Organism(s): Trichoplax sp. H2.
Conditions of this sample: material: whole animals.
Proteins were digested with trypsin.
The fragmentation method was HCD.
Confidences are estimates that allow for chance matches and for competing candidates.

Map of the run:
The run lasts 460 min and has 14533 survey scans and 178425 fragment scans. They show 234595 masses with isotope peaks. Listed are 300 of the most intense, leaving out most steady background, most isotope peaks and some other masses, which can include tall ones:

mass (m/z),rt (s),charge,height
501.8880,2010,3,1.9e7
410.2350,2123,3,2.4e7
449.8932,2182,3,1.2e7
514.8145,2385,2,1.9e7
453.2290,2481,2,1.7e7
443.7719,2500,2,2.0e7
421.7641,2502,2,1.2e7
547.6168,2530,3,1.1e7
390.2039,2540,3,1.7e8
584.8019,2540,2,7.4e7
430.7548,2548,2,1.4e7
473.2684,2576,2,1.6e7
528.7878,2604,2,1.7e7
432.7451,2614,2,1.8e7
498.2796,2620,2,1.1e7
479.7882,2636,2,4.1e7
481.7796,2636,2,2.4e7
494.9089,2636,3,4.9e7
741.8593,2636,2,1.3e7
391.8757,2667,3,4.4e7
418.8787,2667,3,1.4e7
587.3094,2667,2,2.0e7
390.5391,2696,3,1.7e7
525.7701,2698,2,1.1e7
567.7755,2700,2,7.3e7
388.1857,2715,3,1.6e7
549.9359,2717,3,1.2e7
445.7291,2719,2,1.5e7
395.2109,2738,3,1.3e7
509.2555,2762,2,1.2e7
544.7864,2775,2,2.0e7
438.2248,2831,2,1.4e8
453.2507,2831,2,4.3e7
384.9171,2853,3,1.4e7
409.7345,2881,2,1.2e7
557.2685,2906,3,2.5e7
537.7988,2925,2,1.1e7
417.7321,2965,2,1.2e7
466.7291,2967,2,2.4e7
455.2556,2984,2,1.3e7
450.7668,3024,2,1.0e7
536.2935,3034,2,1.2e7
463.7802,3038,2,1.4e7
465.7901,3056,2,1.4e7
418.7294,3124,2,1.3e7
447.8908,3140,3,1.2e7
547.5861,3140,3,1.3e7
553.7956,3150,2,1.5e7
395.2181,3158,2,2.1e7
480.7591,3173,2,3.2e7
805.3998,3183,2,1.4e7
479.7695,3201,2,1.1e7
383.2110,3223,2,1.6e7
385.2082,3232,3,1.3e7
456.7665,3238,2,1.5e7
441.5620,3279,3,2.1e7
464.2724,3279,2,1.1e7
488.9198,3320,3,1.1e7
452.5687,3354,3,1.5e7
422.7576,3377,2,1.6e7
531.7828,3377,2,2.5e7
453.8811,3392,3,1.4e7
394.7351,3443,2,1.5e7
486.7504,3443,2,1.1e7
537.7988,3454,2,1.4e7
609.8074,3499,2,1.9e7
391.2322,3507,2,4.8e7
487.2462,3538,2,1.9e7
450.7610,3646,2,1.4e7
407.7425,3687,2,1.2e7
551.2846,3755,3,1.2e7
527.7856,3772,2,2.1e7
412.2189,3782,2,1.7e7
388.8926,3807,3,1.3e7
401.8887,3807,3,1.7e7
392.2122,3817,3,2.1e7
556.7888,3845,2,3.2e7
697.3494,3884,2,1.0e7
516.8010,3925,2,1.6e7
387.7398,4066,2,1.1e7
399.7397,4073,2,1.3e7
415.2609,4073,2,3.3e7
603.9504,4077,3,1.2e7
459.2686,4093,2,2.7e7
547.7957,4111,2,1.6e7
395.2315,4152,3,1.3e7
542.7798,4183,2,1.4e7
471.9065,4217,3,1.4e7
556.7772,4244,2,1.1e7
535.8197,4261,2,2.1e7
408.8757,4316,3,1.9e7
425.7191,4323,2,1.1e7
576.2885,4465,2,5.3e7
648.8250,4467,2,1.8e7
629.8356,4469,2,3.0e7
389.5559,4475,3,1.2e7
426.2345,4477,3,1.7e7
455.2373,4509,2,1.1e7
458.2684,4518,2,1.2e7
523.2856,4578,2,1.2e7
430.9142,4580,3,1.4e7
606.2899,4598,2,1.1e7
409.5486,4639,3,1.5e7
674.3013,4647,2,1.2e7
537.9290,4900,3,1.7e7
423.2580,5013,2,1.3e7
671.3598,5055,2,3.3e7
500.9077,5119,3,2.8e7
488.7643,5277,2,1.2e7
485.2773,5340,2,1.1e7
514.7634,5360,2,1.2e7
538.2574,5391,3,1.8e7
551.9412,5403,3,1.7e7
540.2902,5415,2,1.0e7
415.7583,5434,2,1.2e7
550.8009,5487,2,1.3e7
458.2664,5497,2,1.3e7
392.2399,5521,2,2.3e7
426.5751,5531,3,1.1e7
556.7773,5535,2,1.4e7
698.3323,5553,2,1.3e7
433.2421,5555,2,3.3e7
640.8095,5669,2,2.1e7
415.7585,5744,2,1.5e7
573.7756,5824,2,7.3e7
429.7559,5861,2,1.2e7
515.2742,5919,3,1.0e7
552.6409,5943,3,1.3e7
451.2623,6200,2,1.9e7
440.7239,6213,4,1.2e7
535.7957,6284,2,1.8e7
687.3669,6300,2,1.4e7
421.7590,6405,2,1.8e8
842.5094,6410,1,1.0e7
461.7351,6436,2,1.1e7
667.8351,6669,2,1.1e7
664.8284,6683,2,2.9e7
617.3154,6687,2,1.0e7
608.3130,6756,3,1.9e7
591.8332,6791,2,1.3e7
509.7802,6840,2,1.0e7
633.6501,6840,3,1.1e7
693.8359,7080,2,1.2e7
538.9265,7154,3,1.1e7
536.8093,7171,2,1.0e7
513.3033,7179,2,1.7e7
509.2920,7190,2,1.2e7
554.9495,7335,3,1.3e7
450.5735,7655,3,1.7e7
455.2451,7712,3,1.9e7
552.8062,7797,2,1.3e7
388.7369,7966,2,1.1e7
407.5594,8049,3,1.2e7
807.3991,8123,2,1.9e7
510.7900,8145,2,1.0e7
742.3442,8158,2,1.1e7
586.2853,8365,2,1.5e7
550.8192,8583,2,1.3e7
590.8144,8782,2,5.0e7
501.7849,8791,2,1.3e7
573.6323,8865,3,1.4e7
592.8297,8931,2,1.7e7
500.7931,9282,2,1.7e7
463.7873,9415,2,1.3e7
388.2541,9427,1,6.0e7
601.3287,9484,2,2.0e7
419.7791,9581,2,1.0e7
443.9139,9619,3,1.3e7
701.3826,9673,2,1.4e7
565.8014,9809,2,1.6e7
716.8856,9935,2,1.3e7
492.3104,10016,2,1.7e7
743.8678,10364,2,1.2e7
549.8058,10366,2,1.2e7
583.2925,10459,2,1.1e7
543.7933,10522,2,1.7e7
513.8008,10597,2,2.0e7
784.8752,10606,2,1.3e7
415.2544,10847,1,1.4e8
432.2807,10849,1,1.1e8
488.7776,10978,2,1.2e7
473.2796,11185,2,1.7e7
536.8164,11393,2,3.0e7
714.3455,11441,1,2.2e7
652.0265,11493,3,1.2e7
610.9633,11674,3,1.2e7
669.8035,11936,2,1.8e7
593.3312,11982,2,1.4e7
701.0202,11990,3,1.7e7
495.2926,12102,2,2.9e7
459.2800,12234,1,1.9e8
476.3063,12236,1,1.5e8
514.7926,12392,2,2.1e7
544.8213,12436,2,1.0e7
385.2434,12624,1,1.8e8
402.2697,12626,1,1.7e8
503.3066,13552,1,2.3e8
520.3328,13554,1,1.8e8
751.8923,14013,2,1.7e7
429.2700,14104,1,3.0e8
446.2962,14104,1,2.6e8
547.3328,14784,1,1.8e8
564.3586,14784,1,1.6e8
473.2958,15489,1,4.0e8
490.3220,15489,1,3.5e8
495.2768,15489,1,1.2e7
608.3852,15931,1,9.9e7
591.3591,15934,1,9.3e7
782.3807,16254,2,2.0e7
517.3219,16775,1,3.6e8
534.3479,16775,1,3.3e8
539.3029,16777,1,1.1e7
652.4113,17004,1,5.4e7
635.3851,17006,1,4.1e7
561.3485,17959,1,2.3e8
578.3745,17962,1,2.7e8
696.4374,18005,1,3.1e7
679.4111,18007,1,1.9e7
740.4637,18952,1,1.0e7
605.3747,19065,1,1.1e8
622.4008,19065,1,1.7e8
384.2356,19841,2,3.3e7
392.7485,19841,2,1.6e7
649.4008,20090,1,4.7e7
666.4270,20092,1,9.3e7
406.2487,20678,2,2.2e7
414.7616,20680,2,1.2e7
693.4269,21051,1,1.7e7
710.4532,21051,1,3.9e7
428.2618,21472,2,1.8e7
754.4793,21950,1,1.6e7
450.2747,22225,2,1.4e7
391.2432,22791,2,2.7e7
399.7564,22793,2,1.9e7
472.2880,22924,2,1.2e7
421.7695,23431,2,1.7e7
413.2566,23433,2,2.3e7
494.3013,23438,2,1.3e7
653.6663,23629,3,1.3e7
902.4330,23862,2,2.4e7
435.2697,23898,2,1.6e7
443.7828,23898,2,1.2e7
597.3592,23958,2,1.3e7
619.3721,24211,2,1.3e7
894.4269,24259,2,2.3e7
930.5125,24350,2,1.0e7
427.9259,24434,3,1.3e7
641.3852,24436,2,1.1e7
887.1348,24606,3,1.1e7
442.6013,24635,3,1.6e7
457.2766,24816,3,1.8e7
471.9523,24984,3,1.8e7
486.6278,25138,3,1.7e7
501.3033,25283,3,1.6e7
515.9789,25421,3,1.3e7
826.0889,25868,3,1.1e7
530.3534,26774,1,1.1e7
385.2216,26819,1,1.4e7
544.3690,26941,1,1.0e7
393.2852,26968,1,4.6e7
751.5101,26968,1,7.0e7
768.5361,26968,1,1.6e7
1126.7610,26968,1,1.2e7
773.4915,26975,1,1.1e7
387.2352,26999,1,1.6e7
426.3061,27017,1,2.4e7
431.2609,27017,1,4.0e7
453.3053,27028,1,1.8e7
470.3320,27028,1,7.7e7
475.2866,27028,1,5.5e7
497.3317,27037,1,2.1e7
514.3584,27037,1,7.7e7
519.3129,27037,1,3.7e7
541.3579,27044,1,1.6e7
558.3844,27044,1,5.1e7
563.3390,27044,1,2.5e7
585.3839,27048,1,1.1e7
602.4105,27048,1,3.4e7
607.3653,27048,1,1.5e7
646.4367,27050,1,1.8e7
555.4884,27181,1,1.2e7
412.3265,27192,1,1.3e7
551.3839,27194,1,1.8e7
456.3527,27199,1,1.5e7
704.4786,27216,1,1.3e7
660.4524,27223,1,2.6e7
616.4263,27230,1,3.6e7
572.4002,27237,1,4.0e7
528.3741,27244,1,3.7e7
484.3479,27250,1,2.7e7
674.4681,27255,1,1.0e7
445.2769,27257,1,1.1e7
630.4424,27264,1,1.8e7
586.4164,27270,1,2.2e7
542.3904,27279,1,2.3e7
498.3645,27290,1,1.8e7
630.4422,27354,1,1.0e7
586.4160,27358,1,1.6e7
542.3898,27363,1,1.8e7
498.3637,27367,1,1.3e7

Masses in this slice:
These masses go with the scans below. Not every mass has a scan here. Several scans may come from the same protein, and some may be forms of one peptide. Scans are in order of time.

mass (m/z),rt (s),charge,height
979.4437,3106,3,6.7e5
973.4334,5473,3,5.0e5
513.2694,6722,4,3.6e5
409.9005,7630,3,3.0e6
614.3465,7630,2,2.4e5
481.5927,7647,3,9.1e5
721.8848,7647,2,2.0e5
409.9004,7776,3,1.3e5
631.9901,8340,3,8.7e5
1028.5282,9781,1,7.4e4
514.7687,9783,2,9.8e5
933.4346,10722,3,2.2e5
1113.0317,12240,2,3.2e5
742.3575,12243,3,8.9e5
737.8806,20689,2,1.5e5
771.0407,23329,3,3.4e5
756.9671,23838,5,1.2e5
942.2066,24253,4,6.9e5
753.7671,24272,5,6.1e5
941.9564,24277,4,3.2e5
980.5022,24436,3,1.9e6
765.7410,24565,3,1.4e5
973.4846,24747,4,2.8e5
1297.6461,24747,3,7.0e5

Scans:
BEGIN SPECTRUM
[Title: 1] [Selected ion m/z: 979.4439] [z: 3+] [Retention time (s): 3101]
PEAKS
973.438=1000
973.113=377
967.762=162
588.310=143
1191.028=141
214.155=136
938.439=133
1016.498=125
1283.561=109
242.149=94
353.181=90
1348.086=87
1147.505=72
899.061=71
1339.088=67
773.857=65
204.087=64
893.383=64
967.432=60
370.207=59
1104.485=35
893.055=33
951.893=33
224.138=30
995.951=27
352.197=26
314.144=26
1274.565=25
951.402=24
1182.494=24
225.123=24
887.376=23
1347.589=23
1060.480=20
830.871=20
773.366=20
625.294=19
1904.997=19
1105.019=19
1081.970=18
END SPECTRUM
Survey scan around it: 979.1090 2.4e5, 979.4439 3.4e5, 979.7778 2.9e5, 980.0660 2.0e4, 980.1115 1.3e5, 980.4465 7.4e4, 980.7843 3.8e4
Candidate: QLQGQSSSEDSKDRDEEPTTEPASTGR picked at isotope +1
Confidence: 99%
Competing matches: none
Source protein: cAMP-dependent protein kinase regulatory subunit (TRIADDRAFT_37279, B3RMG4, Trichoplax adhaerens)
Labelled peaks: 214.155: a2, 224.138: b2-H2O, 225.123: b2-NH3, 242.149: b2, 314.144: internal QGQ, 352.197: b3-H2O, 353.181: b3-NH3, 370.207: b3, 588.310: y6, 625.294: b6-NH3, 773.366: y14^2, 773.857: b14^2, 830.871: y15^2, 887.376: b16-NH3^2, 938.439: y17^2, 951.402: b17-H2O^2, 951.893: b17-NH3^2, 973.113: parent-H2O^3, 973.438: parent-NH3^3, 995.951: y18^2, 1016.498: y10, 1060.480: y19^2, 1147.505: b11, 1182.494: y22-NH3^2, 1191.028: y22^2, 1274.565: y12, 1283.561: y24^2, 1339.088: y25-NH3^2, 1347.589: y25^2, 1348.086: y25^2 13C

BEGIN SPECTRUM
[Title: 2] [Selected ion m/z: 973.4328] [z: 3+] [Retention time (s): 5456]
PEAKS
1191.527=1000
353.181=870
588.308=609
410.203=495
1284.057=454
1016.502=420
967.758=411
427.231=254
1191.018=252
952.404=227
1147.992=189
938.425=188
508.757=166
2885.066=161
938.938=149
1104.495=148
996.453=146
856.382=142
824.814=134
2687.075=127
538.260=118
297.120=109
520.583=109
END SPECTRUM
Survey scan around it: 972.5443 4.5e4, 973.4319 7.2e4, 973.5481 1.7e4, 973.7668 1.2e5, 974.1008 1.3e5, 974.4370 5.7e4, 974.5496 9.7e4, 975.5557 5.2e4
Candidate: [Gln->pyro-Glu]-QLQGQSSSEDSKDRDEEPTTEPASTGR
Confidence: 60%
Competing matches: none
Source protein: cAMP-dependent protein kinase regulatory subunit (TRIADDRAFT_37279, B3RMG4, Trichoplax adhaerens), if the peptide is right
Labelled peaks: 353.181: b3, 410.203: b4, 427.231: internal LQGQ, 508.757: y10^2, 538.260: b5, 588.308: y6, 967.758: parent-NH3^3, 1016.502: y10, 1191.018: y22^2

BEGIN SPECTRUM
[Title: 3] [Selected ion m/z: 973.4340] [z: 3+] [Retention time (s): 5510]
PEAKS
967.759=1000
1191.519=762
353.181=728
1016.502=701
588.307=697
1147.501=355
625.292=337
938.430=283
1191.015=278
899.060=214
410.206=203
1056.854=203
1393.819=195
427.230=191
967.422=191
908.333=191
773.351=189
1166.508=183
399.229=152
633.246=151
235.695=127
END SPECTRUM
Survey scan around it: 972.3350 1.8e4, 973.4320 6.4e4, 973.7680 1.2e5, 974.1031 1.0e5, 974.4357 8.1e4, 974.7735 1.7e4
Candidate: [Gln->pyro-Glu]-QLQGQSSSEDSKDRDEEPTTEPASTGR
Confidence: 90%
Competing matches: none
Source protein: cAMP-dependent protein kinase regulatory subunit (TRIADDRAFT_37279, B3RMG4, Trichoplax adhaerens)
Labelled peaks: 353.181: b3, 410.206: b4, 427.230: internal LQGQ, 588.307: y6, 625.292: b6, 773.351: y14^2, 938.430: y17^2, 967.422: parent-H2O^3, 967.759: parent-NH3^3, 1016.502: y10, 1147.501: y21^2, 1191.015: y22^2, 1191.519: y22^2 13C

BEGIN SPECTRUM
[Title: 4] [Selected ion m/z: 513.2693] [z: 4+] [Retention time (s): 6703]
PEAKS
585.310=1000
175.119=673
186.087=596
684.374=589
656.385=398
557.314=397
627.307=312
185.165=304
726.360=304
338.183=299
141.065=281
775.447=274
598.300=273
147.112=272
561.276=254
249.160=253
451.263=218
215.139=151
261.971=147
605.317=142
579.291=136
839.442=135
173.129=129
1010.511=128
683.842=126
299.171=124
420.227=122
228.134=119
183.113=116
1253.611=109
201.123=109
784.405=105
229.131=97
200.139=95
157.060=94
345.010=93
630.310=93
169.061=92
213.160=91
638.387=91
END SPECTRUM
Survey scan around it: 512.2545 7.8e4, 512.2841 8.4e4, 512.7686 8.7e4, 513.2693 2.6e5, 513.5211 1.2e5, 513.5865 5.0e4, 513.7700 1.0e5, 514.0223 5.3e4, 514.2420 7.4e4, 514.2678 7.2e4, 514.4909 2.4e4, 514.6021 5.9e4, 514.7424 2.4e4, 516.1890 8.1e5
Candidate: RGGVSGAVINEDDAATYVKK
Confidence: 90%
Competing matches: none
Source protein: cAMP-dependent protein kinase regulatory subunit (TRIADDRAFT_37279, B3RMG4, Trichoplax adhaerens)
Labelled peaks: 147.112: y1, 228.134: internal GAV, 229.131: b5^2, 299.171: y8^3, 557.314: a7, 561.276: y10-H2O^2, 585.310: b7, 627.307: y11^2, 638.387: y5, 656.385: a8, 683.842: y12^2, 684.374: b8, 1010.511: y9, 1253.611: y11

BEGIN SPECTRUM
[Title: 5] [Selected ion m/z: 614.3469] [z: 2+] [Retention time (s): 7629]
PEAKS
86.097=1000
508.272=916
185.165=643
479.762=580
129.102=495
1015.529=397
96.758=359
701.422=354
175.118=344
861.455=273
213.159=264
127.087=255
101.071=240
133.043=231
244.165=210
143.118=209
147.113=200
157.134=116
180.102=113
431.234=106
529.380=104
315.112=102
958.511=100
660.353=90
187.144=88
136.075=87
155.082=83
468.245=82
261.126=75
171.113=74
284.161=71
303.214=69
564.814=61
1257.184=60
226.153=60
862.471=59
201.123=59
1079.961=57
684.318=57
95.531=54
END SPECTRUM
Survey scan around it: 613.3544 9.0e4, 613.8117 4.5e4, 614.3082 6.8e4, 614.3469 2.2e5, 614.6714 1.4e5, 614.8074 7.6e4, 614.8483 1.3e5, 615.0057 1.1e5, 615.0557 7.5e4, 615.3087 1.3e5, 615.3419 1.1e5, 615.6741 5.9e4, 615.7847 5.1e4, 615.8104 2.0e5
Candidate: VLGPC[Carbamidomethyl]GDILKR
Confidence: 99%
Competing matches: none
Source protein: cAMP-dependent protein kinase regulatory subunit (TRIADDRAFT_37279, B3RMG4, Trichoplax adhaerens)
Labelled peaks: 86.097: imm(L/I), 127.087: internal GP-CO, 133.043: imm(C(cam)), 143.118: internal LG-CO, 155.082: internal GP, 171.113: internal LG, 175.118: y1, 185.165: a2, 213.159: b2, 303.214: y2, 315.112: internal GPC[Carbamidomethyl], 431.234: y7^2, 479.762: y8^2, 508.272: y9^2, 529.380: y4, 564.814: y10^2, 701.422: y6, 861.455: y7, 958.511: y8, 1015.529: y9

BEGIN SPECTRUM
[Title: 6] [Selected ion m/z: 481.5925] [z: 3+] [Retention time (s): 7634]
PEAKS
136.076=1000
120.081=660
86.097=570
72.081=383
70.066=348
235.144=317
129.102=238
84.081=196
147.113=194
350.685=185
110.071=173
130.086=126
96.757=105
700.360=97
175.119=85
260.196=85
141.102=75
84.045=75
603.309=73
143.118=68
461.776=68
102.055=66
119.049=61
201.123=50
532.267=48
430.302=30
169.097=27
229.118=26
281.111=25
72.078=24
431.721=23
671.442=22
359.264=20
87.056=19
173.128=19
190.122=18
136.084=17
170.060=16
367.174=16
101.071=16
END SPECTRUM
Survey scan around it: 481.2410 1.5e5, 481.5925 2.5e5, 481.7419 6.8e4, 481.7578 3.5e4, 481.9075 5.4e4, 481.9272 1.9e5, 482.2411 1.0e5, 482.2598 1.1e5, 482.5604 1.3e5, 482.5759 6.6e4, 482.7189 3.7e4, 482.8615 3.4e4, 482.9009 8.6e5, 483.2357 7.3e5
Candidate: YVEEHNLQAVLK
Confidence: 99%
Competing matches: none
Source protein: cAMP-dependent protein kinase regulatory subunit (TRIADDRAFT_37279, B3RMG4, Trichoplax adhaerens)
Labelled peaks: 72.081: imm(V), 84.045: imm(E-H2O), 84.081: imm(K-NH3), 86.097: imm(L/I), 87.056: imm(N), 101.071: imm(Q), 102.055: imm(E), 110.071: imm(H), 129.102: y1-H2O, 130.086: y1-NH3, 136.076: imm(Y), 147.113: y1, 201.123: internal VE-CO, 229.118: internal VE, 235.144: a2, 260.196: y2, 359.264: y3, 430.302: y4, 461.776: y8^2, 671.442: y6

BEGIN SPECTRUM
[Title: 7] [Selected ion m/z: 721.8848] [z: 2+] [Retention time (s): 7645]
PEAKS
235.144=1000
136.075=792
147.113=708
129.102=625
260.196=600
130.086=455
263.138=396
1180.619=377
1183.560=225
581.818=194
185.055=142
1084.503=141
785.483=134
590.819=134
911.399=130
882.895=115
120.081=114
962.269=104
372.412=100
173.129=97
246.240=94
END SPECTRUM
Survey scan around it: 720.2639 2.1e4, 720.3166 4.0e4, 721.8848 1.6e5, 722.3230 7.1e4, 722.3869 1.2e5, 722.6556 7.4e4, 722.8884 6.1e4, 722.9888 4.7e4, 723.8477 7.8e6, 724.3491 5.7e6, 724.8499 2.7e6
Candidate: YVEEHNLQAVLK
Confidence: 90%
Competing matches: none
Source protein: cAMP-dependent protein kinase regulatory subunit (TRIADDRAFT_37279, B3RMG4, Trichoplax adhaerens)
Labelled peaks: 129.102: y1-H2O, 130.086: y1-NH3, 136.075: imm(Y), 147.113: y1, 235.144: a2, 260.196: y2, 263.138: b2, 581.818: y10-H2O^2, 590.819: y10^2, 785.483: y7, 1084.503: b9, 1180.619: y10, 1183.560: b10

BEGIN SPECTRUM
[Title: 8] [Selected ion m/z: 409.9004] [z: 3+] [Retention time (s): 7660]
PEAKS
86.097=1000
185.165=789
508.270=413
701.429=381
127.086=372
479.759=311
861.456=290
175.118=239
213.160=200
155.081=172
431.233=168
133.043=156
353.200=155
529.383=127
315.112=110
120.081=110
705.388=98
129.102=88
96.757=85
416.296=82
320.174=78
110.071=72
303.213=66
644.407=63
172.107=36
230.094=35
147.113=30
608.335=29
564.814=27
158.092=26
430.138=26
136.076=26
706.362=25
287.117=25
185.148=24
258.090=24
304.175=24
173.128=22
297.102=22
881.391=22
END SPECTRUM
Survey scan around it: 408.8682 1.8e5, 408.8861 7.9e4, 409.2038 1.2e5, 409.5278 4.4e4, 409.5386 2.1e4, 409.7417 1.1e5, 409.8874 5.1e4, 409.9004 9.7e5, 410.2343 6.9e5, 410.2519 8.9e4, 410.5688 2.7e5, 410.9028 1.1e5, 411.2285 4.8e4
The same neutral mass as scan 5, at another charge. Recurring here: that scan's y2, y4, y6, y7, y7^2, y8^2, y9^2 and y10^2.
Candidate: VLGPC[Carbamidomethyl]GDILKR
Confidence: 99%
Competing matches: none
Source protein: cAMP-dependent protein kinase regulatory subunit (TRIADDRAFT_37279, B3RMG4, Trichoplax adhaerens)
Labelled peaks: 86.097: imm(L/I), 127.086: internal GP-CO, 133.043: imm(C(cam)), 155.081: internal GP, 158.092: y1-NH3, 175.118: y1, 185.165: a2, 213.160: b2, 230.094: internal PC[Carbamidomethyl]-CO, 258.090: internal PC[Carbamidomethyl], 303.213: y2, 315.112: internal GPC[Carbamidomethyl], 320.174: y8^3, 416.296: y3, 430.138: internal PC[Carbamidomethyl]GD, 431.233: y7^2, 479.759: y8^2, 508.270: y9^2, 529.383: y4, 564.814: y10^2, 644.407: y5, 701.429: y6, 861.456: y7

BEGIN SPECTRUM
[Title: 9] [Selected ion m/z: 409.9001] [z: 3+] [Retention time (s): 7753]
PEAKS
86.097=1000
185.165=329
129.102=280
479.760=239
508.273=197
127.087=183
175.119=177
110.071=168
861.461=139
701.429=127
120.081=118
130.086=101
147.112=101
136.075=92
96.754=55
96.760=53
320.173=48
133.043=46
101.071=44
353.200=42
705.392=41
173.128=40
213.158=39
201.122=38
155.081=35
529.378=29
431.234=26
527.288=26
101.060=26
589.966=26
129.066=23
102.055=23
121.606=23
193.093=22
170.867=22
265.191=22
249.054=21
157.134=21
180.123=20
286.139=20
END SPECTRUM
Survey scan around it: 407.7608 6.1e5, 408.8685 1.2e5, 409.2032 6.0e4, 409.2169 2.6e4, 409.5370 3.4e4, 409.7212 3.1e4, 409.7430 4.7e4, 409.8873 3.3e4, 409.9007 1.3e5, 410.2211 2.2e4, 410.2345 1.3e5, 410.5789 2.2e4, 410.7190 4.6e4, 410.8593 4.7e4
Same neutral mass as scan 5, at another charge, but 2 min later. Shared peaks include that scan's b2, y1, y4, y6, y7, y7^2, y8^2 and y9^2.
Candidate: VLGPC[Carbamidomethyl]GDILKR
Confidence: 99%
Competing matches: none
Source protein: cAMP-dependent protein kinase regulatory subunit (TRIADDRAFT_37279, B3RMG4, Trichoplax adhaerens)
Labelled peaks: 86.097: imm(L/I), 127.087: internal GP-CO, 133.043: imm(C(cam)), 155.081: internal GP, 175.119: y1, 185.165: a2, 213.158: b2, 265.191: y4^2, 286.139: internal GDI, 320.173: y8^3, 431.234: y7^2, 479.760: y8^2, 508.273: y9^2, 527.288: b10^2, 529.378: y4, 701.429: y6, 861.461: y7

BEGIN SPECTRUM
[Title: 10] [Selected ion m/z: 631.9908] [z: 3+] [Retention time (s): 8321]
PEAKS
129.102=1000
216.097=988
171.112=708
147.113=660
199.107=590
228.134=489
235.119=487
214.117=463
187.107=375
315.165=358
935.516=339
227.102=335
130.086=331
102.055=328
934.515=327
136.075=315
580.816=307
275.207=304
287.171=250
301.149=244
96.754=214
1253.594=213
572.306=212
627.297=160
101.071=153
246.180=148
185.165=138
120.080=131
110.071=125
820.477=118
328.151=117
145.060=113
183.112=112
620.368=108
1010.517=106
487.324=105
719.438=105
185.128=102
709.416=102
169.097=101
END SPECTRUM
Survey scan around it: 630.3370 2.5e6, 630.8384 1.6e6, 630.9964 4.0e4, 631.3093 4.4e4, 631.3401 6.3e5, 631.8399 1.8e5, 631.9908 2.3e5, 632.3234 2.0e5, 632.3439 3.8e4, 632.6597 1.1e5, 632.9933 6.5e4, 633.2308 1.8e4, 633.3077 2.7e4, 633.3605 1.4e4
Relative to scan 4, the neutral mass is about 156.10 Da lighter. Recurring here: that scan's y1, y9, y11 and y11^2.
Candidate: GGVSGAVINEDDAATYVKK
Confidence: 90%
Competing matches: none
Source protein: cAMP-dependent protein kinase regulatory subunit (TRIADDRAFT_37279, B3RMG4, Trichoplax adhaerens)
Labelled peaks: 102.055: imm(E), 129.102: y1-H2O, 130.086: y1-NH3, 136.075: imm(Y), 147.113: y1, 214.117: b3, 216.097: internal SGA, 228.134: internal GAV, 275.207: y2, 301.149: b4, 315.165: internal VSGA, 620.368: y5-H2O, 627.297: y11^2, 709.416: y6, 1010.517: y9, 1253.594: y11

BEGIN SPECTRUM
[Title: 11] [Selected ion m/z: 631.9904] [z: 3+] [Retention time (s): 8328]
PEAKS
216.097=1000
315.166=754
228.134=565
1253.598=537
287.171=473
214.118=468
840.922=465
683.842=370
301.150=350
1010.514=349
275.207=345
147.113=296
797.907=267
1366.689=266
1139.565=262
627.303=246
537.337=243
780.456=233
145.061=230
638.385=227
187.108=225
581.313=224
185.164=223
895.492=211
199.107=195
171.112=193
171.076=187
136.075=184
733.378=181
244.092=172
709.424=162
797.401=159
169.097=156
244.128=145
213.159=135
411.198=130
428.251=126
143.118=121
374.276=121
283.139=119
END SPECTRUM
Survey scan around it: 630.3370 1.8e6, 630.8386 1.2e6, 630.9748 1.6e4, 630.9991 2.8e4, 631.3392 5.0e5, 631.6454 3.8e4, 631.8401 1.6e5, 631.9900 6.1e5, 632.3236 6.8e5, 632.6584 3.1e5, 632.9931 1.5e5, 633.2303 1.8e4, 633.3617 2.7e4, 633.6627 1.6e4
Same precursor as scan 10 and at about the same time. The peaks in common include scan 10's b3, b4, y1, y2, y6, y9, y11 and y11^2.
Candidate: GGVSGAVINEDDAATYVKK
Confidence: 99%
Competing matches: none
Source protein: cAMP-dependent protein kinase regulatory subunit (TRIADDRAFT_37279, B3RMG4, Trichoplax adhaerens)
Labelled peaks: 136.075: imm(Y), 143.118: internal AV-CO, 145.061: internal SG, 147.113: y1, 169.097: internal VS-H2O, 171.112: internal AV, 185.164: internal VI-CO, 187.108: internal VS, 213.159: internal VI, 214.118: b3, 216.097: internal SGA, 228.134: internal IN, 244.092: internal NE, 244.128: internal GVS, 275.207: y2, 283.139: b4-H2O, 301.150: b4, 315.166: internal VSGA, 374.276: y3, 411.198: b6-H2O, 537.337: y4, 627.303: y11^2, 638.385: y5, 683.842: y12^2, 709.424: y6, 733.378: y13^2, 780.456: y7, 797.401: y15^2, 797.907: y15^2 13C, 840.922: y16^2, 895.492: y8, 1010.514: y9, 1139.565: y10, 1253.598: y11, 1366.689: y12

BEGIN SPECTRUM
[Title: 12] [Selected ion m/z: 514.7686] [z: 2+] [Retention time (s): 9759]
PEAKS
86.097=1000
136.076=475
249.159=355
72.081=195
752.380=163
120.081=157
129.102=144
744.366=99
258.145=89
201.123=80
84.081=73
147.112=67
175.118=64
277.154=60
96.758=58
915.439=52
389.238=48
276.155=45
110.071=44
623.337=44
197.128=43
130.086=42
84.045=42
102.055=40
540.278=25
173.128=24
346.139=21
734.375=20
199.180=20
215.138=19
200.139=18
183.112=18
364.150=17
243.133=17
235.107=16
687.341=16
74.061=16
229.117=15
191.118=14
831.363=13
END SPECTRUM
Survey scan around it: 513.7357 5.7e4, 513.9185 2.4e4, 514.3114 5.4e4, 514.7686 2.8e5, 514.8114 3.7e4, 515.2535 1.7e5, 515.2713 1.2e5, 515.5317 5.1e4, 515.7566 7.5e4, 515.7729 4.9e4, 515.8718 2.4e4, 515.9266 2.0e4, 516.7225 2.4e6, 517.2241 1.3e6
Candidate: LYESFLEK
Confidence: 99%
Competing matches: none
Source protein: cAMP-dependent protein kinase regulatory subunit (TRIADDRAFT_37279, B3RMG4, Trichoplax adhaerens)
Labelled peaks: 84.045: imm(E-H2O), 84.081: imm(K-NH3), 86.097: imm(L/I), 102.055: imm(E), 120.081: imm(F), 129.102: y1-H2O, 130.086: y1-NH3, 136.076: imm(Y), 147.112: y1, 215.138: internal LE-CO, 235.107: internal SF, 243.133: internal LE, 249.159: a2, 258.145: y2-H2O, 276.155: y2, 277.154: b2, 346.139: internal ESF-H2O, 364.150: internal ESF, 389.238: y3, 623.337: y5, 734.375: y6-H2O, 752.380: y6, 915.439: y7

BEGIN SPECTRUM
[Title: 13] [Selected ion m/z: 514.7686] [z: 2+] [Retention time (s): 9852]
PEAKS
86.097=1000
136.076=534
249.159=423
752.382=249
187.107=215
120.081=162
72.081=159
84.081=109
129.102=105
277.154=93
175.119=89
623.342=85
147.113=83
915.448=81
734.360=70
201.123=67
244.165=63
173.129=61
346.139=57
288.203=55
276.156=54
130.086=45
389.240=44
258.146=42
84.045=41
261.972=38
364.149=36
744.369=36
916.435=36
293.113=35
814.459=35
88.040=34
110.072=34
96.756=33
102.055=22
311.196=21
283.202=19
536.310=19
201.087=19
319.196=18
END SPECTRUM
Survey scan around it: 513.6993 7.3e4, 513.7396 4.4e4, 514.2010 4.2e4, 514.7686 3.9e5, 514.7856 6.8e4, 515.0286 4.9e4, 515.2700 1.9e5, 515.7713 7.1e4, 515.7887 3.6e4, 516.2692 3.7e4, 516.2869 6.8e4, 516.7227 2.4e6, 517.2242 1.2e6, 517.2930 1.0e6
The same precursor as scan 12, but 2 min later. Recurring here: that scan's b2, y1, y2, y3, y5, y6 and y7.
Candidate: LYESFLEK
Confidence: 99%
Competing matches: none
Source protein: cAMP-dependent protein kinase regulatory subunit (TRIADDRAFT_37279, B3RMG4, Trichoplax adhaerens)
Labelled peaks: 84.045: imm(E-H2O), 84.081: imm(K-NH3), 86.097: imm(L/I), 102.055: imm(E), 120.081: imm(F), 129.102: y1-H2O, 130.086: y1-NH3, 136.076: imm(Y), 147.113: y1, 249.159: a2, 258.146: y2-H2O, 276.156: y2, 277.154: b2, 293.113: internal YE, 346.139: internal ESF-H2O, 364.149: internal ESF, 389.240: y3, 536.310: y4, 623.342: y5, 752.382: y6, 915.448: y7

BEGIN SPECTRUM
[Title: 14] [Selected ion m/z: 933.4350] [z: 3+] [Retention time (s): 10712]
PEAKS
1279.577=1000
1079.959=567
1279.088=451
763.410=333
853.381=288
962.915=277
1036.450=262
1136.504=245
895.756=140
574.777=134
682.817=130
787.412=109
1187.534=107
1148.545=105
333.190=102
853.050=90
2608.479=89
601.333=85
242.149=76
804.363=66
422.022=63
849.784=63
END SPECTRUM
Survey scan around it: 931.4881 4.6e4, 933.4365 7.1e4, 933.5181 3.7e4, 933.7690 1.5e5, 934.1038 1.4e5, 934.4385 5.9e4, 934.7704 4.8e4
Candidate: [Acetyl]-AKPSTISFSGTEADTDAESLRQC[Carbamidomethyl]ER
Confidence: 90%
Competing matches: none
Source protein: cAMP-dependent protein kinase regulatory subunit (TRIADDRAFT_37279, B3RMG4, Trichoplax adhaerens)
Labelled peaks: 242.149: b2, 574.777: y9^2, 682.817: y11^2, 853.050: y23^3, 962.915: y17^2, 1036.450: y18^2, 1079.959: y19^2, 1136.504: y20^2, 1148.545: y9, 1279.088: y23^2

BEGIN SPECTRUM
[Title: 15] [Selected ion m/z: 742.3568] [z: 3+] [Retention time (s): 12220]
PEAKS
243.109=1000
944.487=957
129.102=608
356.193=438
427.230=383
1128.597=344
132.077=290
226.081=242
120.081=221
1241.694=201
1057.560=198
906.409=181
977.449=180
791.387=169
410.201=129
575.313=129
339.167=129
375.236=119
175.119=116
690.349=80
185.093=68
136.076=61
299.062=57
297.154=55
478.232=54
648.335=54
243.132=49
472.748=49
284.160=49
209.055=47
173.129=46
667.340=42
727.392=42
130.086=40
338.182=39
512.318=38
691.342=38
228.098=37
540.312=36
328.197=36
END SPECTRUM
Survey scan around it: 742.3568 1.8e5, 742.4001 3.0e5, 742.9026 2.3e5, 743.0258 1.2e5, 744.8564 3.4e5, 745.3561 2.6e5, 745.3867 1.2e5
Candidate: [Acetyl]-AKPSTISFSGTEADTDAESLR
Confidence: 90%
Competing matches: none
Source protein: cAMP-dependent protein kinase regulatory subunit (TRIADDRAFT_37279, B3RMG4, Trichoplax adhaerens)
Labelled peaks: 120.081: imm(F), 175.119: y1, 375.236: y3, 472.748: b9-NH3^2, 575.313: y5, 690.349: y6, 727.392: b7, 791.387: y7, 906.409: y8, 944.487: b9-NH3, 977.449: y9
Probably mixed in: NQIALPAQGIAEMK (2+), giving 243.109: b2, 356.193: b3, 427.230: b4, 478.232: y4, 540.312: b5, 648.335: y6, 1057.560: y10, 1128.597: y11, 1241.694: y12

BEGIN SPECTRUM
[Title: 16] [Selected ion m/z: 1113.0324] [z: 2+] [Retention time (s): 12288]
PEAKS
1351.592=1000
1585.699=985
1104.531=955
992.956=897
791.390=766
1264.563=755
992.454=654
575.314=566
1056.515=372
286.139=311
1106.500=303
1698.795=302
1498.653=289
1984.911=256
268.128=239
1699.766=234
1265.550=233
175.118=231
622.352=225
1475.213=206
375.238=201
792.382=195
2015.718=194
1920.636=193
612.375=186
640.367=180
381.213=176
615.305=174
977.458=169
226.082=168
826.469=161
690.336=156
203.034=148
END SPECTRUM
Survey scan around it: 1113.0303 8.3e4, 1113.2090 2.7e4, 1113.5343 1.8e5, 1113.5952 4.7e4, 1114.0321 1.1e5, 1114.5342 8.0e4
Same neutral mass as scan 15, at another charge. The peaks in common include scan 15's y1, y3, y5, y6, y7 and y9.
Candidate: [Acetyl]-AKPSTISFSGTEADTDAESLR
Confidence: 99%
Competing matches: none
Source protein: cAMP-dependent protein kinase regulatory subunit (TRIADDRAFT_37279, B3RMG4, Trichoplax adhaerens)
Labelled peaks: 175.118: y1, 268.128: internal PST-H2O, 286.139: internal PST, 375.238: y3, 575.314: y5, 612.375: a6, 622.352: b6-H2O, 640.367: b6, 690.336: y6, 791.390: y7, 977.458: y9, 992.454: y19^2, 992.956: y19^2 13C, 1056.515: y20^2, 1104.531: parent-NH3^2, 1106.500: y10, 1264.563: y12, 1351.592: y13, 1498.653: y14, 1585.699: y15, 1698.795: y16

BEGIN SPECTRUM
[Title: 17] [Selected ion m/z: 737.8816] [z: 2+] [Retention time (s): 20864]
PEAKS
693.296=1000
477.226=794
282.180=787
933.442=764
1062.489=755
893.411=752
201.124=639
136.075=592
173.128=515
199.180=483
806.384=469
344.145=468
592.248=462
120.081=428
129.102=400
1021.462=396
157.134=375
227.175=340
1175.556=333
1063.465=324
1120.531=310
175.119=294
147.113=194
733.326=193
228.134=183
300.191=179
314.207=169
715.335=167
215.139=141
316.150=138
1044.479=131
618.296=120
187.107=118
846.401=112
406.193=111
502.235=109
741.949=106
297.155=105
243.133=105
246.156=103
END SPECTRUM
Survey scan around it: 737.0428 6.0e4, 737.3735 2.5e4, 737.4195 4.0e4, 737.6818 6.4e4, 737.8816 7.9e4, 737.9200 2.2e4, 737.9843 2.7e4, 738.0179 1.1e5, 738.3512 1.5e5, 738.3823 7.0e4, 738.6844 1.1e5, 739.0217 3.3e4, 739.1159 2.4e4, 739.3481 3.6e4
Candidate: VSILESLDQWER
Confidence: 99%
Competing matches: none
Source protein: cAMP-dependent protein kinase regulatory subunit (TRIADDRAFT_37279, B3RMG4, Trichoplax adhaerens)
Labelled peaks: 175.119: y1, 187.107: b2, 282.180: b3-H2O, 300.191: b3, 314.207: internal SIL, 316.150: internal SLD, 618.296: y4, 733.326: y5, 846.401: y6, 933.442: y7, 1044.479: y8-H2O, 1062.489: y8, 1175.556: y9

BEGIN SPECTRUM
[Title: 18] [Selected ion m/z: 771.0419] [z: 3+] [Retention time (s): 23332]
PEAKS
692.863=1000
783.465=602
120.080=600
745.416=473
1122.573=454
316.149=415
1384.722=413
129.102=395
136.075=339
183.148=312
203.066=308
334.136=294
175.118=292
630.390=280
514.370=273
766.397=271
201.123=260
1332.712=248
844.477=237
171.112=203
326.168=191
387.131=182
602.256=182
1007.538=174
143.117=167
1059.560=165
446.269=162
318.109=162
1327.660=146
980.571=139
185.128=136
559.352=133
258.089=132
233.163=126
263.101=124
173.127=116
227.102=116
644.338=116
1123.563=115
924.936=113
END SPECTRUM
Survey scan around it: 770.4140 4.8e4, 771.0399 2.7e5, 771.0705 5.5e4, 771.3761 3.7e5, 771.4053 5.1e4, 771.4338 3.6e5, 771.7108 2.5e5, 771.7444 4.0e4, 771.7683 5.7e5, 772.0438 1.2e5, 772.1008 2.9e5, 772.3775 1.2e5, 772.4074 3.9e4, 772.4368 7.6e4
Candidate: SDIFDAMFPC[Carbamidomethyl]ESKPGDIIIR
Confidence: 90%
Competing matches: none
Source protein: cAMP-dependent protein kinase regulatory subunit (TRIADDRAFT_37279, B3RMG4, Trichoplax adhaerens)
Labelled peaks: 120.080: imm(F), 175.118: y1, 203.066: b2, 258.089: internal PC[Carbamidomethyl], 263.101: internal FD, 316.149: b3, 318.109: internal DAM, 334.136: internal FDA, 387.131: internal PC[Carbamidomethyl]E, 514.370: y4, 602.256: internal PC[Carbamidomethyl]ESK, 644.338: y11^2, 692.863: y12^2, 766.397: y13^2, 783.465: y7, 1384.722: y12

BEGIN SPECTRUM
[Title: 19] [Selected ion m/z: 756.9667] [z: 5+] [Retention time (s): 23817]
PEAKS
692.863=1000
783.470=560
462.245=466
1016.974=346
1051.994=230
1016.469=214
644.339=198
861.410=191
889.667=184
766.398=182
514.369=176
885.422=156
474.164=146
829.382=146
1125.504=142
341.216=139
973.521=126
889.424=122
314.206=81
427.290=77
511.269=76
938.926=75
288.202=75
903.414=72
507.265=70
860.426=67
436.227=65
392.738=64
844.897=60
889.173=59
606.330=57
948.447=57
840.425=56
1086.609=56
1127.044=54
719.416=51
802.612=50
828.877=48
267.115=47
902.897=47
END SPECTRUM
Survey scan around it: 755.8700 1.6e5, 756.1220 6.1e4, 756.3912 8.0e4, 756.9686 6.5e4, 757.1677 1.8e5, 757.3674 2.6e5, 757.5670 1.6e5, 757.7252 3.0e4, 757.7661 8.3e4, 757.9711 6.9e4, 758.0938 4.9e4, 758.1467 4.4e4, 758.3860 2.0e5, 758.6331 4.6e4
Against scan 18, the neutral mass is about 1469.69 Da heavier. The peaks in common include scan 18's y4, y7, y11^2, y12^2 and y13^2.
Candidate: NILFSHLDDNERSDIFDAM[Oxidation]FPC[Carbamidomethyl]ESKPGDIIIR
Confidence: 90%
Competing matches: none
Source protein: cAMP-dependent protein kinase regulatory subunit (TRIADDRAFT_37279, B3RMG4, Trichoplax adhaerens)
Labelled peaks: 288.202: y2, 341.216: b3, 462.245: y12^3, 474.164: internal PC[Carbamidomethyl]ES, 511.269: y13^3, 514.369: y4, 644.339: y11^2, 692.863: y12^2, 766.398: y13^2, 783.470: y7, 828.877: b14^2, 885.422: b15^2, 1016.469: b17^2, 1016.974: b17^2 13C, 1051.994: b18^2, 1125.504: b19^2

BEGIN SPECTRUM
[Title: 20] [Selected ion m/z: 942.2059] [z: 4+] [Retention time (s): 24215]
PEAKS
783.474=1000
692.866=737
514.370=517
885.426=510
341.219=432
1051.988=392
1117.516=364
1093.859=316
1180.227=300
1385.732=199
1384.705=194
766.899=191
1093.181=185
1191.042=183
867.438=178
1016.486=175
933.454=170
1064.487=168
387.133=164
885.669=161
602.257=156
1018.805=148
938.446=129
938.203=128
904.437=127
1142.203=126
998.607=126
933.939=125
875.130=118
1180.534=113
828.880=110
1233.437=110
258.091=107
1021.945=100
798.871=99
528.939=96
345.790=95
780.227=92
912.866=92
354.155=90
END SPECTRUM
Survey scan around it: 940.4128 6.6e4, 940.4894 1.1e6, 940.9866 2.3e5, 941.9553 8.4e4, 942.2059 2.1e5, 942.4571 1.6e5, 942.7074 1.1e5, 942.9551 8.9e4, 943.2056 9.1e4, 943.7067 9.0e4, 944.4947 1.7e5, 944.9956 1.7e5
Candidate: NILFSHLDDNERSDIFDAMFPC[Carbamidomethyl]ESKPGDIIIR picked at isotope +1
Confidence: 90%
Competing matches: none
Source protein: cAMP-dependent protein kinase regulatory subunit (TRIADDRAFT_37279, B3RMG4, Trichoplax adhaerens)
Labelled peaks: 258.091: internal PC[Carbamidomethyl], 341.219: b3, 387.133: internal PC[Carbamidomethyl]E, 514.370: y4, 602.257: internal PC[Carbamidomethyl]ESK, 692.866: y12^2, 783.474: y7, 828.880: b14^2, 867.438: y15^2, 885.426: b15^2, 998.607: y9, 1016.486: b17^2, 1051.988: b18^2, 1093.181: y28^3, 1117.516: b19^2, 1142.203: y29^3, 1191.042: b20^2, 1384.705: y12

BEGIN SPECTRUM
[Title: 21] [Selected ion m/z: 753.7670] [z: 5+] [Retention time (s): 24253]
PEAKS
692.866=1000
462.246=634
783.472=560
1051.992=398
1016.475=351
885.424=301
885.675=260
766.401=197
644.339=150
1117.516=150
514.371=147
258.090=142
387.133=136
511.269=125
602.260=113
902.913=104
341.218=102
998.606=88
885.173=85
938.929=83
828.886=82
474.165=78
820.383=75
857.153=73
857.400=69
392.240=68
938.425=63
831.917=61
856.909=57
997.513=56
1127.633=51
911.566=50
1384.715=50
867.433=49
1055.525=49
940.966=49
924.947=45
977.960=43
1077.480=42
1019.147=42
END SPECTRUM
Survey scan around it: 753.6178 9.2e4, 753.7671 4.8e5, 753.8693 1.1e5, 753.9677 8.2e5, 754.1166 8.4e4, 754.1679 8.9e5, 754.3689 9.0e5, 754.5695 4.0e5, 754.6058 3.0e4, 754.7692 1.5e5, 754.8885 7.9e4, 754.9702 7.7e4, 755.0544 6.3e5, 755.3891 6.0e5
Against scan 19, the neutral mass is about 16.00 Da lighter. The peaks in common include that scan's b18^2, y4, y7, y11^2, y12^2, y12^3, y13^2 and y13^3. Moved by the same mass, divided by the ion's charge: scan 19's b19^2 to 1117.516.
Candidate: NILFSHLDDNERSDIFDAMFPC[Carbamidomethyl]ESKPGDIIIR
Confidence: 90%
Competing matches: none
Source protein: cAMP-dependent protein kinase regulatory subunit (TRIADDRAFT_37279, B3RMG4, Trichoplax adhaerens)
Labelled peaks: 258.090: internal PC[Carbamidomethyl], 341.218: b3, 387.133: internal PC[Carbamidomethyl]E, 392.240: y7^2, 462.246: y12^3, 474.165: internal PC[Carbamidomethyl]ES, 511.269: y13^3, 514.371: y4, 602.260: internal PC[Carbamidomethyl]ESK, 644.339: y11^2, 692.866: y12^2, 766.401: y13^2, 783.472: y7, 828.886: b14^2, 831.917: y14^2, 867.433: y15^2, 885.424: b15^2, 911.566: y8, 924.947: y16^2, 998.606: y9, 1016.475: b17^2, 1051.992: b18^2, 1055.525: b9, 1117.516: b19^2, 1127.633: y10, 1384.715: y12

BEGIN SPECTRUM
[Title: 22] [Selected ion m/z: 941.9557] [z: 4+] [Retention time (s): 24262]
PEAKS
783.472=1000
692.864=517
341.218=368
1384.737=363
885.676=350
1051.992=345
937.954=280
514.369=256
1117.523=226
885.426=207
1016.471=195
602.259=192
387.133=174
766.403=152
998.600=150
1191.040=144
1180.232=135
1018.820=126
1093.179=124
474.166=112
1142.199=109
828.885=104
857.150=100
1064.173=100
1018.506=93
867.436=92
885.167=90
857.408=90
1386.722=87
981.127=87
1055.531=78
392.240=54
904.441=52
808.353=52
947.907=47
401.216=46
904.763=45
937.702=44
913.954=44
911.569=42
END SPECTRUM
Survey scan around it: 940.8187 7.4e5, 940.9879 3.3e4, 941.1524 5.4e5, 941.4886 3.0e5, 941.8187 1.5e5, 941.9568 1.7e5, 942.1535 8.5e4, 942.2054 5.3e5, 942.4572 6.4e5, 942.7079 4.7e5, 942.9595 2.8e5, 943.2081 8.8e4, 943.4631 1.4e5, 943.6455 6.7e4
Same neutral mass as scan 21, in a different charge state and at about the same time. Shared peaks include scan 21's y7, y7^2, y8, y9, y12, y12^2, y13^2 and y15^2.
Candidate: NILFSHLDDNERSDIFDAMFPC[Carbamidomethyl]ESKPGDIIIR
Confidence: 90%
Competing matches: none
Source protein: cAMP-dependent protein kinase regulatory subunit (TRIADDRAFT_37279, B3RMG4, Trichoplax adhaerens)
Labelled peaks: 341.218: b3, 387.133: internal PC[Carbamidomethyl]E, 392.240: y7^2, 474.166: internal PC[Carbamidomethyl]ES, 514.369: y4, 602.259: internal PC[Carbamidomethyl]ESK, 692.864: y12^2, 766.403: y13^2, 783.472: y7, 828.885: b14^2, 867.436: y15^2, 885.426: b15^2, 911.569: y8, 937.702: parent-NH3^4, 998.600: y9, 1016.471: b17^2, 1051.992: b18^2, 1055.531: b9, 1064.173: y27^3, 1093.179: y28^3, 1117.523: b19^2, 1142.199: y29^3, 1191.040: b20^2, 1384.737: y12

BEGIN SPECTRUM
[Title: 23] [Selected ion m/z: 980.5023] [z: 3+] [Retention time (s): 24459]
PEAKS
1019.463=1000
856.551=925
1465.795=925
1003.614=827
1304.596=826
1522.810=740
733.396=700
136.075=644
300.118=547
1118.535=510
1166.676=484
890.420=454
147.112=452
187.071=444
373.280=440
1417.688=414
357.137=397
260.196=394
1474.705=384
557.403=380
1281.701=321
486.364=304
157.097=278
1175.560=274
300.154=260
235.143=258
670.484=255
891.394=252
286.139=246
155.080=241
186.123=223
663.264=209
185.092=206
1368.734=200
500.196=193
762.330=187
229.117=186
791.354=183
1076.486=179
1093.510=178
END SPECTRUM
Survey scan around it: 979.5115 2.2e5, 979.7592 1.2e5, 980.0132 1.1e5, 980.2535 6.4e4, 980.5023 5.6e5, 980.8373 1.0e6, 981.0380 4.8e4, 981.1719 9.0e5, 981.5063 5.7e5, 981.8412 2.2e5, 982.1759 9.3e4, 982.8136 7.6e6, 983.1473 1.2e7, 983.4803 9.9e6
Candidate: KPGDTEYVEVGELGPSDYFGEIALLLK
Confidence: 99%
Competing matches: none
Source protein: cAMP-dependent protein kinase regulatory subunit (TRIADDRAFT_37279, B3RMG4, Trichoplax adhaerens)
Labelled peaks: 136.075: imm(Y), 147.112: y1, 155.080: internal PG, 157.097: internal VG, 185.092: internal PS, 187.071: internal GE, 229.117: internal VE, 260.196: y2, 286.139: internal EVG, 300.118: internal PSD, 300.154: internal GEL, 357.137: internal GPSD, 373.280: y3, 486.364: y4, 500.196: internal PGDTE, 557.403: y5, 663.264: internal PGDTEY, 670.484: y6, 733.396: y13^2, 791.354: b7, 856.551: y8, 890.420: b8, 1003.614: y9, 1019.463: b9, 1118.535: b10, 1166.676: y10, 1175.560: b11, 1281.701: y11, 1304.596: b12, 1368.734: y12, 1417.688: b13, 1465.795: y13, 1474.705: b14, 1522.810: y14

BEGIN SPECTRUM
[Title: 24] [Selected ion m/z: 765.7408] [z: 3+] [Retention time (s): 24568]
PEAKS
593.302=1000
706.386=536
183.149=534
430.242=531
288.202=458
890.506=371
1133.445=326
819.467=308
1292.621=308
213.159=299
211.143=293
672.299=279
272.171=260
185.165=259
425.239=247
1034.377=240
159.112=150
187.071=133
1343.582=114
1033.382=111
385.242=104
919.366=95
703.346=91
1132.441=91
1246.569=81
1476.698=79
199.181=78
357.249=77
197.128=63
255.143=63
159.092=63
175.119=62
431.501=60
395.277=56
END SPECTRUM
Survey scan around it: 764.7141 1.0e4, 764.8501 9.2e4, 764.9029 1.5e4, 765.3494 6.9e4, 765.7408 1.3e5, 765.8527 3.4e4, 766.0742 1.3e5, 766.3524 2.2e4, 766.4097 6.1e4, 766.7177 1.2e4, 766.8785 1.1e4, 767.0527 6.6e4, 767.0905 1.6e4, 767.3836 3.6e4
Candidate: LVATLGDMASFGELALIYGTPR
Confidence: 90%
Competing matches: none
Source protein: cAMP-dependent protein kinase regulatory subunit (TRIADDRAFT_37279, B3RMG4, Trichoplax adhaerens)
Labelled peaks: 175.119: y1, 185.165: a2, 187.071: internal GE, 213.159: b2, 255.143: y2-NH3, 272.171: y2, 357.249: a4, 385.242: b4, 430.242: y4, 593.302: y5, 706.386: y6, 819.467: y7, 890.506: y8, 1292.621: b13

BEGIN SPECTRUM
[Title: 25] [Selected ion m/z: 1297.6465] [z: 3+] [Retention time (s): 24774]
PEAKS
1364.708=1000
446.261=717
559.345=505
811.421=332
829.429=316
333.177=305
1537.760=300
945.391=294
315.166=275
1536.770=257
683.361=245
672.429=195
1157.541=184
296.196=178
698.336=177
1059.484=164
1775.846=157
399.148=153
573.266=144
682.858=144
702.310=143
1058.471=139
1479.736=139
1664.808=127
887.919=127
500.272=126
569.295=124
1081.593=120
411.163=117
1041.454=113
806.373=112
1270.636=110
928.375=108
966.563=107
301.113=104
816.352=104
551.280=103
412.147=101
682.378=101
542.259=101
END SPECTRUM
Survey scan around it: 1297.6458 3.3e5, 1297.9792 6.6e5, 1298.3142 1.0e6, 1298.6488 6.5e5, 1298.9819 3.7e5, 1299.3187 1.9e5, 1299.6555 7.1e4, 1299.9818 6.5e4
Candidate: LTVADSLEPAQFEENEIVIQQGDPGEDFFIILEGK
Confidence: 90%
Competing matches: none
Source protein: cAMP-dependent protein kinase regulatory subunit (TRIADDRAFT_37279, B3RMG4, Trichoplax adhaerens)
Labelled peaks: 296.196: b3-H2O, 301.113: internal QGD, 315.166: y3-H2O, 333.177: y3, 399.148: internal DPGE, 446.261: y4, 500.272: b5, 559.345: y5, 569.295: b6-H2O, 573.266: internal PAQFE, 672.429: y6, 682.378: b7-H2O, 682.858: y12^2, 702.310: internal PAQFEE, 811.421: b8-H2O, 829.429: b8, 966.563: y8, 1081.593: y9, 1364.708: y12, 1479.736: y13, 1536.770: y14, 1537.760: y14 13C, 1664.808: y15, 1775.846: y16-NH3

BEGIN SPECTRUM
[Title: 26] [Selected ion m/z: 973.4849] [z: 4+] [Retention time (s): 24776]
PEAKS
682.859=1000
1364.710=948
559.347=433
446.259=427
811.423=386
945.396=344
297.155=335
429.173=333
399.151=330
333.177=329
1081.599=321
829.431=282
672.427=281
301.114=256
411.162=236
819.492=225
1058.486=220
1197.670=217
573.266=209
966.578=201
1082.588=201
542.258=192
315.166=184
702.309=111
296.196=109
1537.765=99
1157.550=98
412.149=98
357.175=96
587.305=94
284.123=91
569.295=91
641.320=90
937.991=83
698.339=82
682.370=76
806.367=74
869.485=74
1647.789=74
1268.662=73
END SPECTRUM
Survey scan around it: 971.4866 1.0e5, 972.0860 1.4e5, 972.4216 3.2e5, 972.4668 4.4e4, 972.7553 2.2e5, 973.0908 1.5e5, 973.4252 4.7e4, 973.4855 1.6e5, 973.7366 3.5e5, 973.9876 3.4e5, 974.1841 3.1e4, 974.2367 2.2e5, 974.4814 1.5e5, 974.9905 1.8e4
Same neutral mass as scan 25, in a different charge state and at about the same time. The peaks in common include that scan's y3, y4, y5, y6, y8, y9, y12 and y12^2.
Candidate: LTVADSLEPAQFEENEIVIQQGDPGEDFFIILEGK
Confidence: 90%
Competing matches: none
Source protein: cAMP-dependent protein kinase regulatory subunit (TRIADDRAFT_37279, B3RMG4, Trichoplax adhaerens)
Labelled peaks: 284.123: internal PGE, 296.196: b3-H2O, 297.155: internal PAQ, 301.114: internal QGD, 315.166: y3-H2O, 333.177: y3, 357.175: internal NEI, 399.151: internal DPGE, 429.173: internal QQGD, 446.259: y4, 559.347: y5, 569.295: b6-H2O, 573.266: internal PAQFE, 587.305: b6, 672.427: y6, 682.370: b7-H2O, 682.859: y12^2, 702.309: internal PAQFEE, 811.423: b8-H2O, 819.492: y7, 829.431: b8, 966.578: y8, 1081.599: y9, 1364.710: y12, 1647.789: y15-NH3

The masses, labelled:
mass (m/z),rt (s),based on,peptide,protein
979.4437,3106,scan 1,QLQGQSSSEDSKDRDEEPTTEPASTGR picked at isotope +1,cAMP-dependent protein kinase regulatory subunit (B3RMG4)
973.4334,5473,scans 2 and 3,[Gln->pyro-Glu]-QLQGQSSSEDSKDRDEEPTTEPASTGR,cAMP-dependent protein kinase regulatory subunit (B3RMG4)
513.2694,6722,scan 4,RGGVSGAVINEDDAATYVKK,cAMP-dependent protein kinase regulatory subunit (B3RMG4)
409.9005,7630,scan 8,VLGPC[Carbamidomethyl]GDILKR,cAMP-dependent protein kinase regulatory subunit (B3RMG4)
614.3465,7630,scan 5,VLGPC[Carbamidomethyl]GDILKR,cAMP-dependent protein kinase regulatory subunit (B3RMG4)
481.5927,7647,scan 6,YVEEHNLQAVLK,cAMP-dependent protein kinase regulatory subunit (B3RMG4)
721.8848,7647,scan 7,YVEEHNLQAVLK,cAMP-dependent protein kinase regulatory subunit (B3RMG4)
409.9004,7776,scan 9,VLGPC[Carbamidomethyl]GDILKR,cAMP-dependent protein kinase regulatory subunit (B3RMG4)
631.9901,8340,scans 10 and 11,GGVSGAVINEDDAATYVKK,cAMP-dependent protein kinase regulatory subunit (B3RMG4)
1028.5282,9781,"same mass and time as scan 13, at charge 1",LYESFLEK,cAMP-dependent protein kinase regulatory subunit (B3RMG4)
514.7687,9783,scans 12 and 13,LYESFLEK,cAMP-dependent protein kinase regulatory subunit (B3RMG4)
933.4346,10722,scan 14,[Acetyl]-AKPSTISFSGTEADTDAESLRQC[Carbamidomethyl]ER,cAMP-dependent protein kinase regulatory subunit (B3RMG4)
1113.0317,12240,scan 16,[Acetyl]-AKPSTISFSGTEADTDAESLR,cAMP-dependent protein kinase regulatory subunit (B3RMG4)
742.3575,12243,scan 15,[Acetyl]-AKPSTISFSGTEADTDAESLR,cAMP-dependent protein kinase regulatory subunit (B3RMG4)
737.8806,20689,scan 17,VSILESLDQWER,cAMP-dependent protein kinase regulatory subunit (B3RMG4)
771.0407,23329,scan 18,SDIFDAMFPC[Carbamidomethyl]ESKPGDIIIR,cAMP-dependent protein kinase regulatory subunit (B3RMG4)
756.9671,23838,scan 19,NILFSHLDDNERSDIFDAM[Oxidation]FPC[Carbamidomethyl]ESKPGDIIIR,cAMP-dependent protein kinase regulatory subunit (B3RMG4)
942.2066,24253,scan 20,NILFSHLDDNERSDIFDAMFPC[Carbamidomethyl]ESKPGDIIIR picked at isotope +1,cAMP-dependent protein kinase regulatory subunit (B3RMG4)
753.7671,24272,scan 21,NILFSHLDDNERSDIFDAMFPC[Carbamidomethyl]ESKPGDIIIR,cAMP-dependent protein kinase regulatory subunit (B3RMG4)
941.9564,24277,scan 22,NILFSHLDDNERSDIFDAMFPC[Carbamidomethyl]ESKPGDIIIR,cAMP-dependent protein kinase regulatory subunit (B3RMG4)
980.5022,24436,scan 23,KPGDTEYVEVGELGPSDYFGEIALLLK,cAMP-dependent protein kinase regulatory subunit (B3RMG4)
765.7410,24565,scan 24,LVATLGDMASFGELALIYGTPR,cAMP-dependent protein kinase regulatory subunit (B3RMG4)
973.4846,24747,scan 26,LTVADSLEPAQFEENEIVIQQGDPGEDFFIILEGK,cAMP-dependent protein kinase regulatory subunit (B3RMG4)
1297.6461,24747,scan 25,LTVADSLEPAQFEENEIVIQQGDPGEDFFIILEGK,cAMP-dependent protein kinase regulatory subunit (B3RMG4)

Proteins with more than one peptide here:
- Scans 1, 3, 4, 5, 6, 7, 8, 9, 10, 11, 12, 13, 14, 15, 16, 17, 18, 19, 20, 21, 22, 23, 24, 25 and 26: 14 peptides of cAMP-dependent protein kinase regulatory subunit (TRIADDRAFT_37279, B3RMG4, Trichoplax adhaerens). These scans cover residues 2-38, 69-95, 98-117, 136-167, 191-212, 246-300, 307-333 and 359-369 of its 382 residues. Scan 2 may belong here too.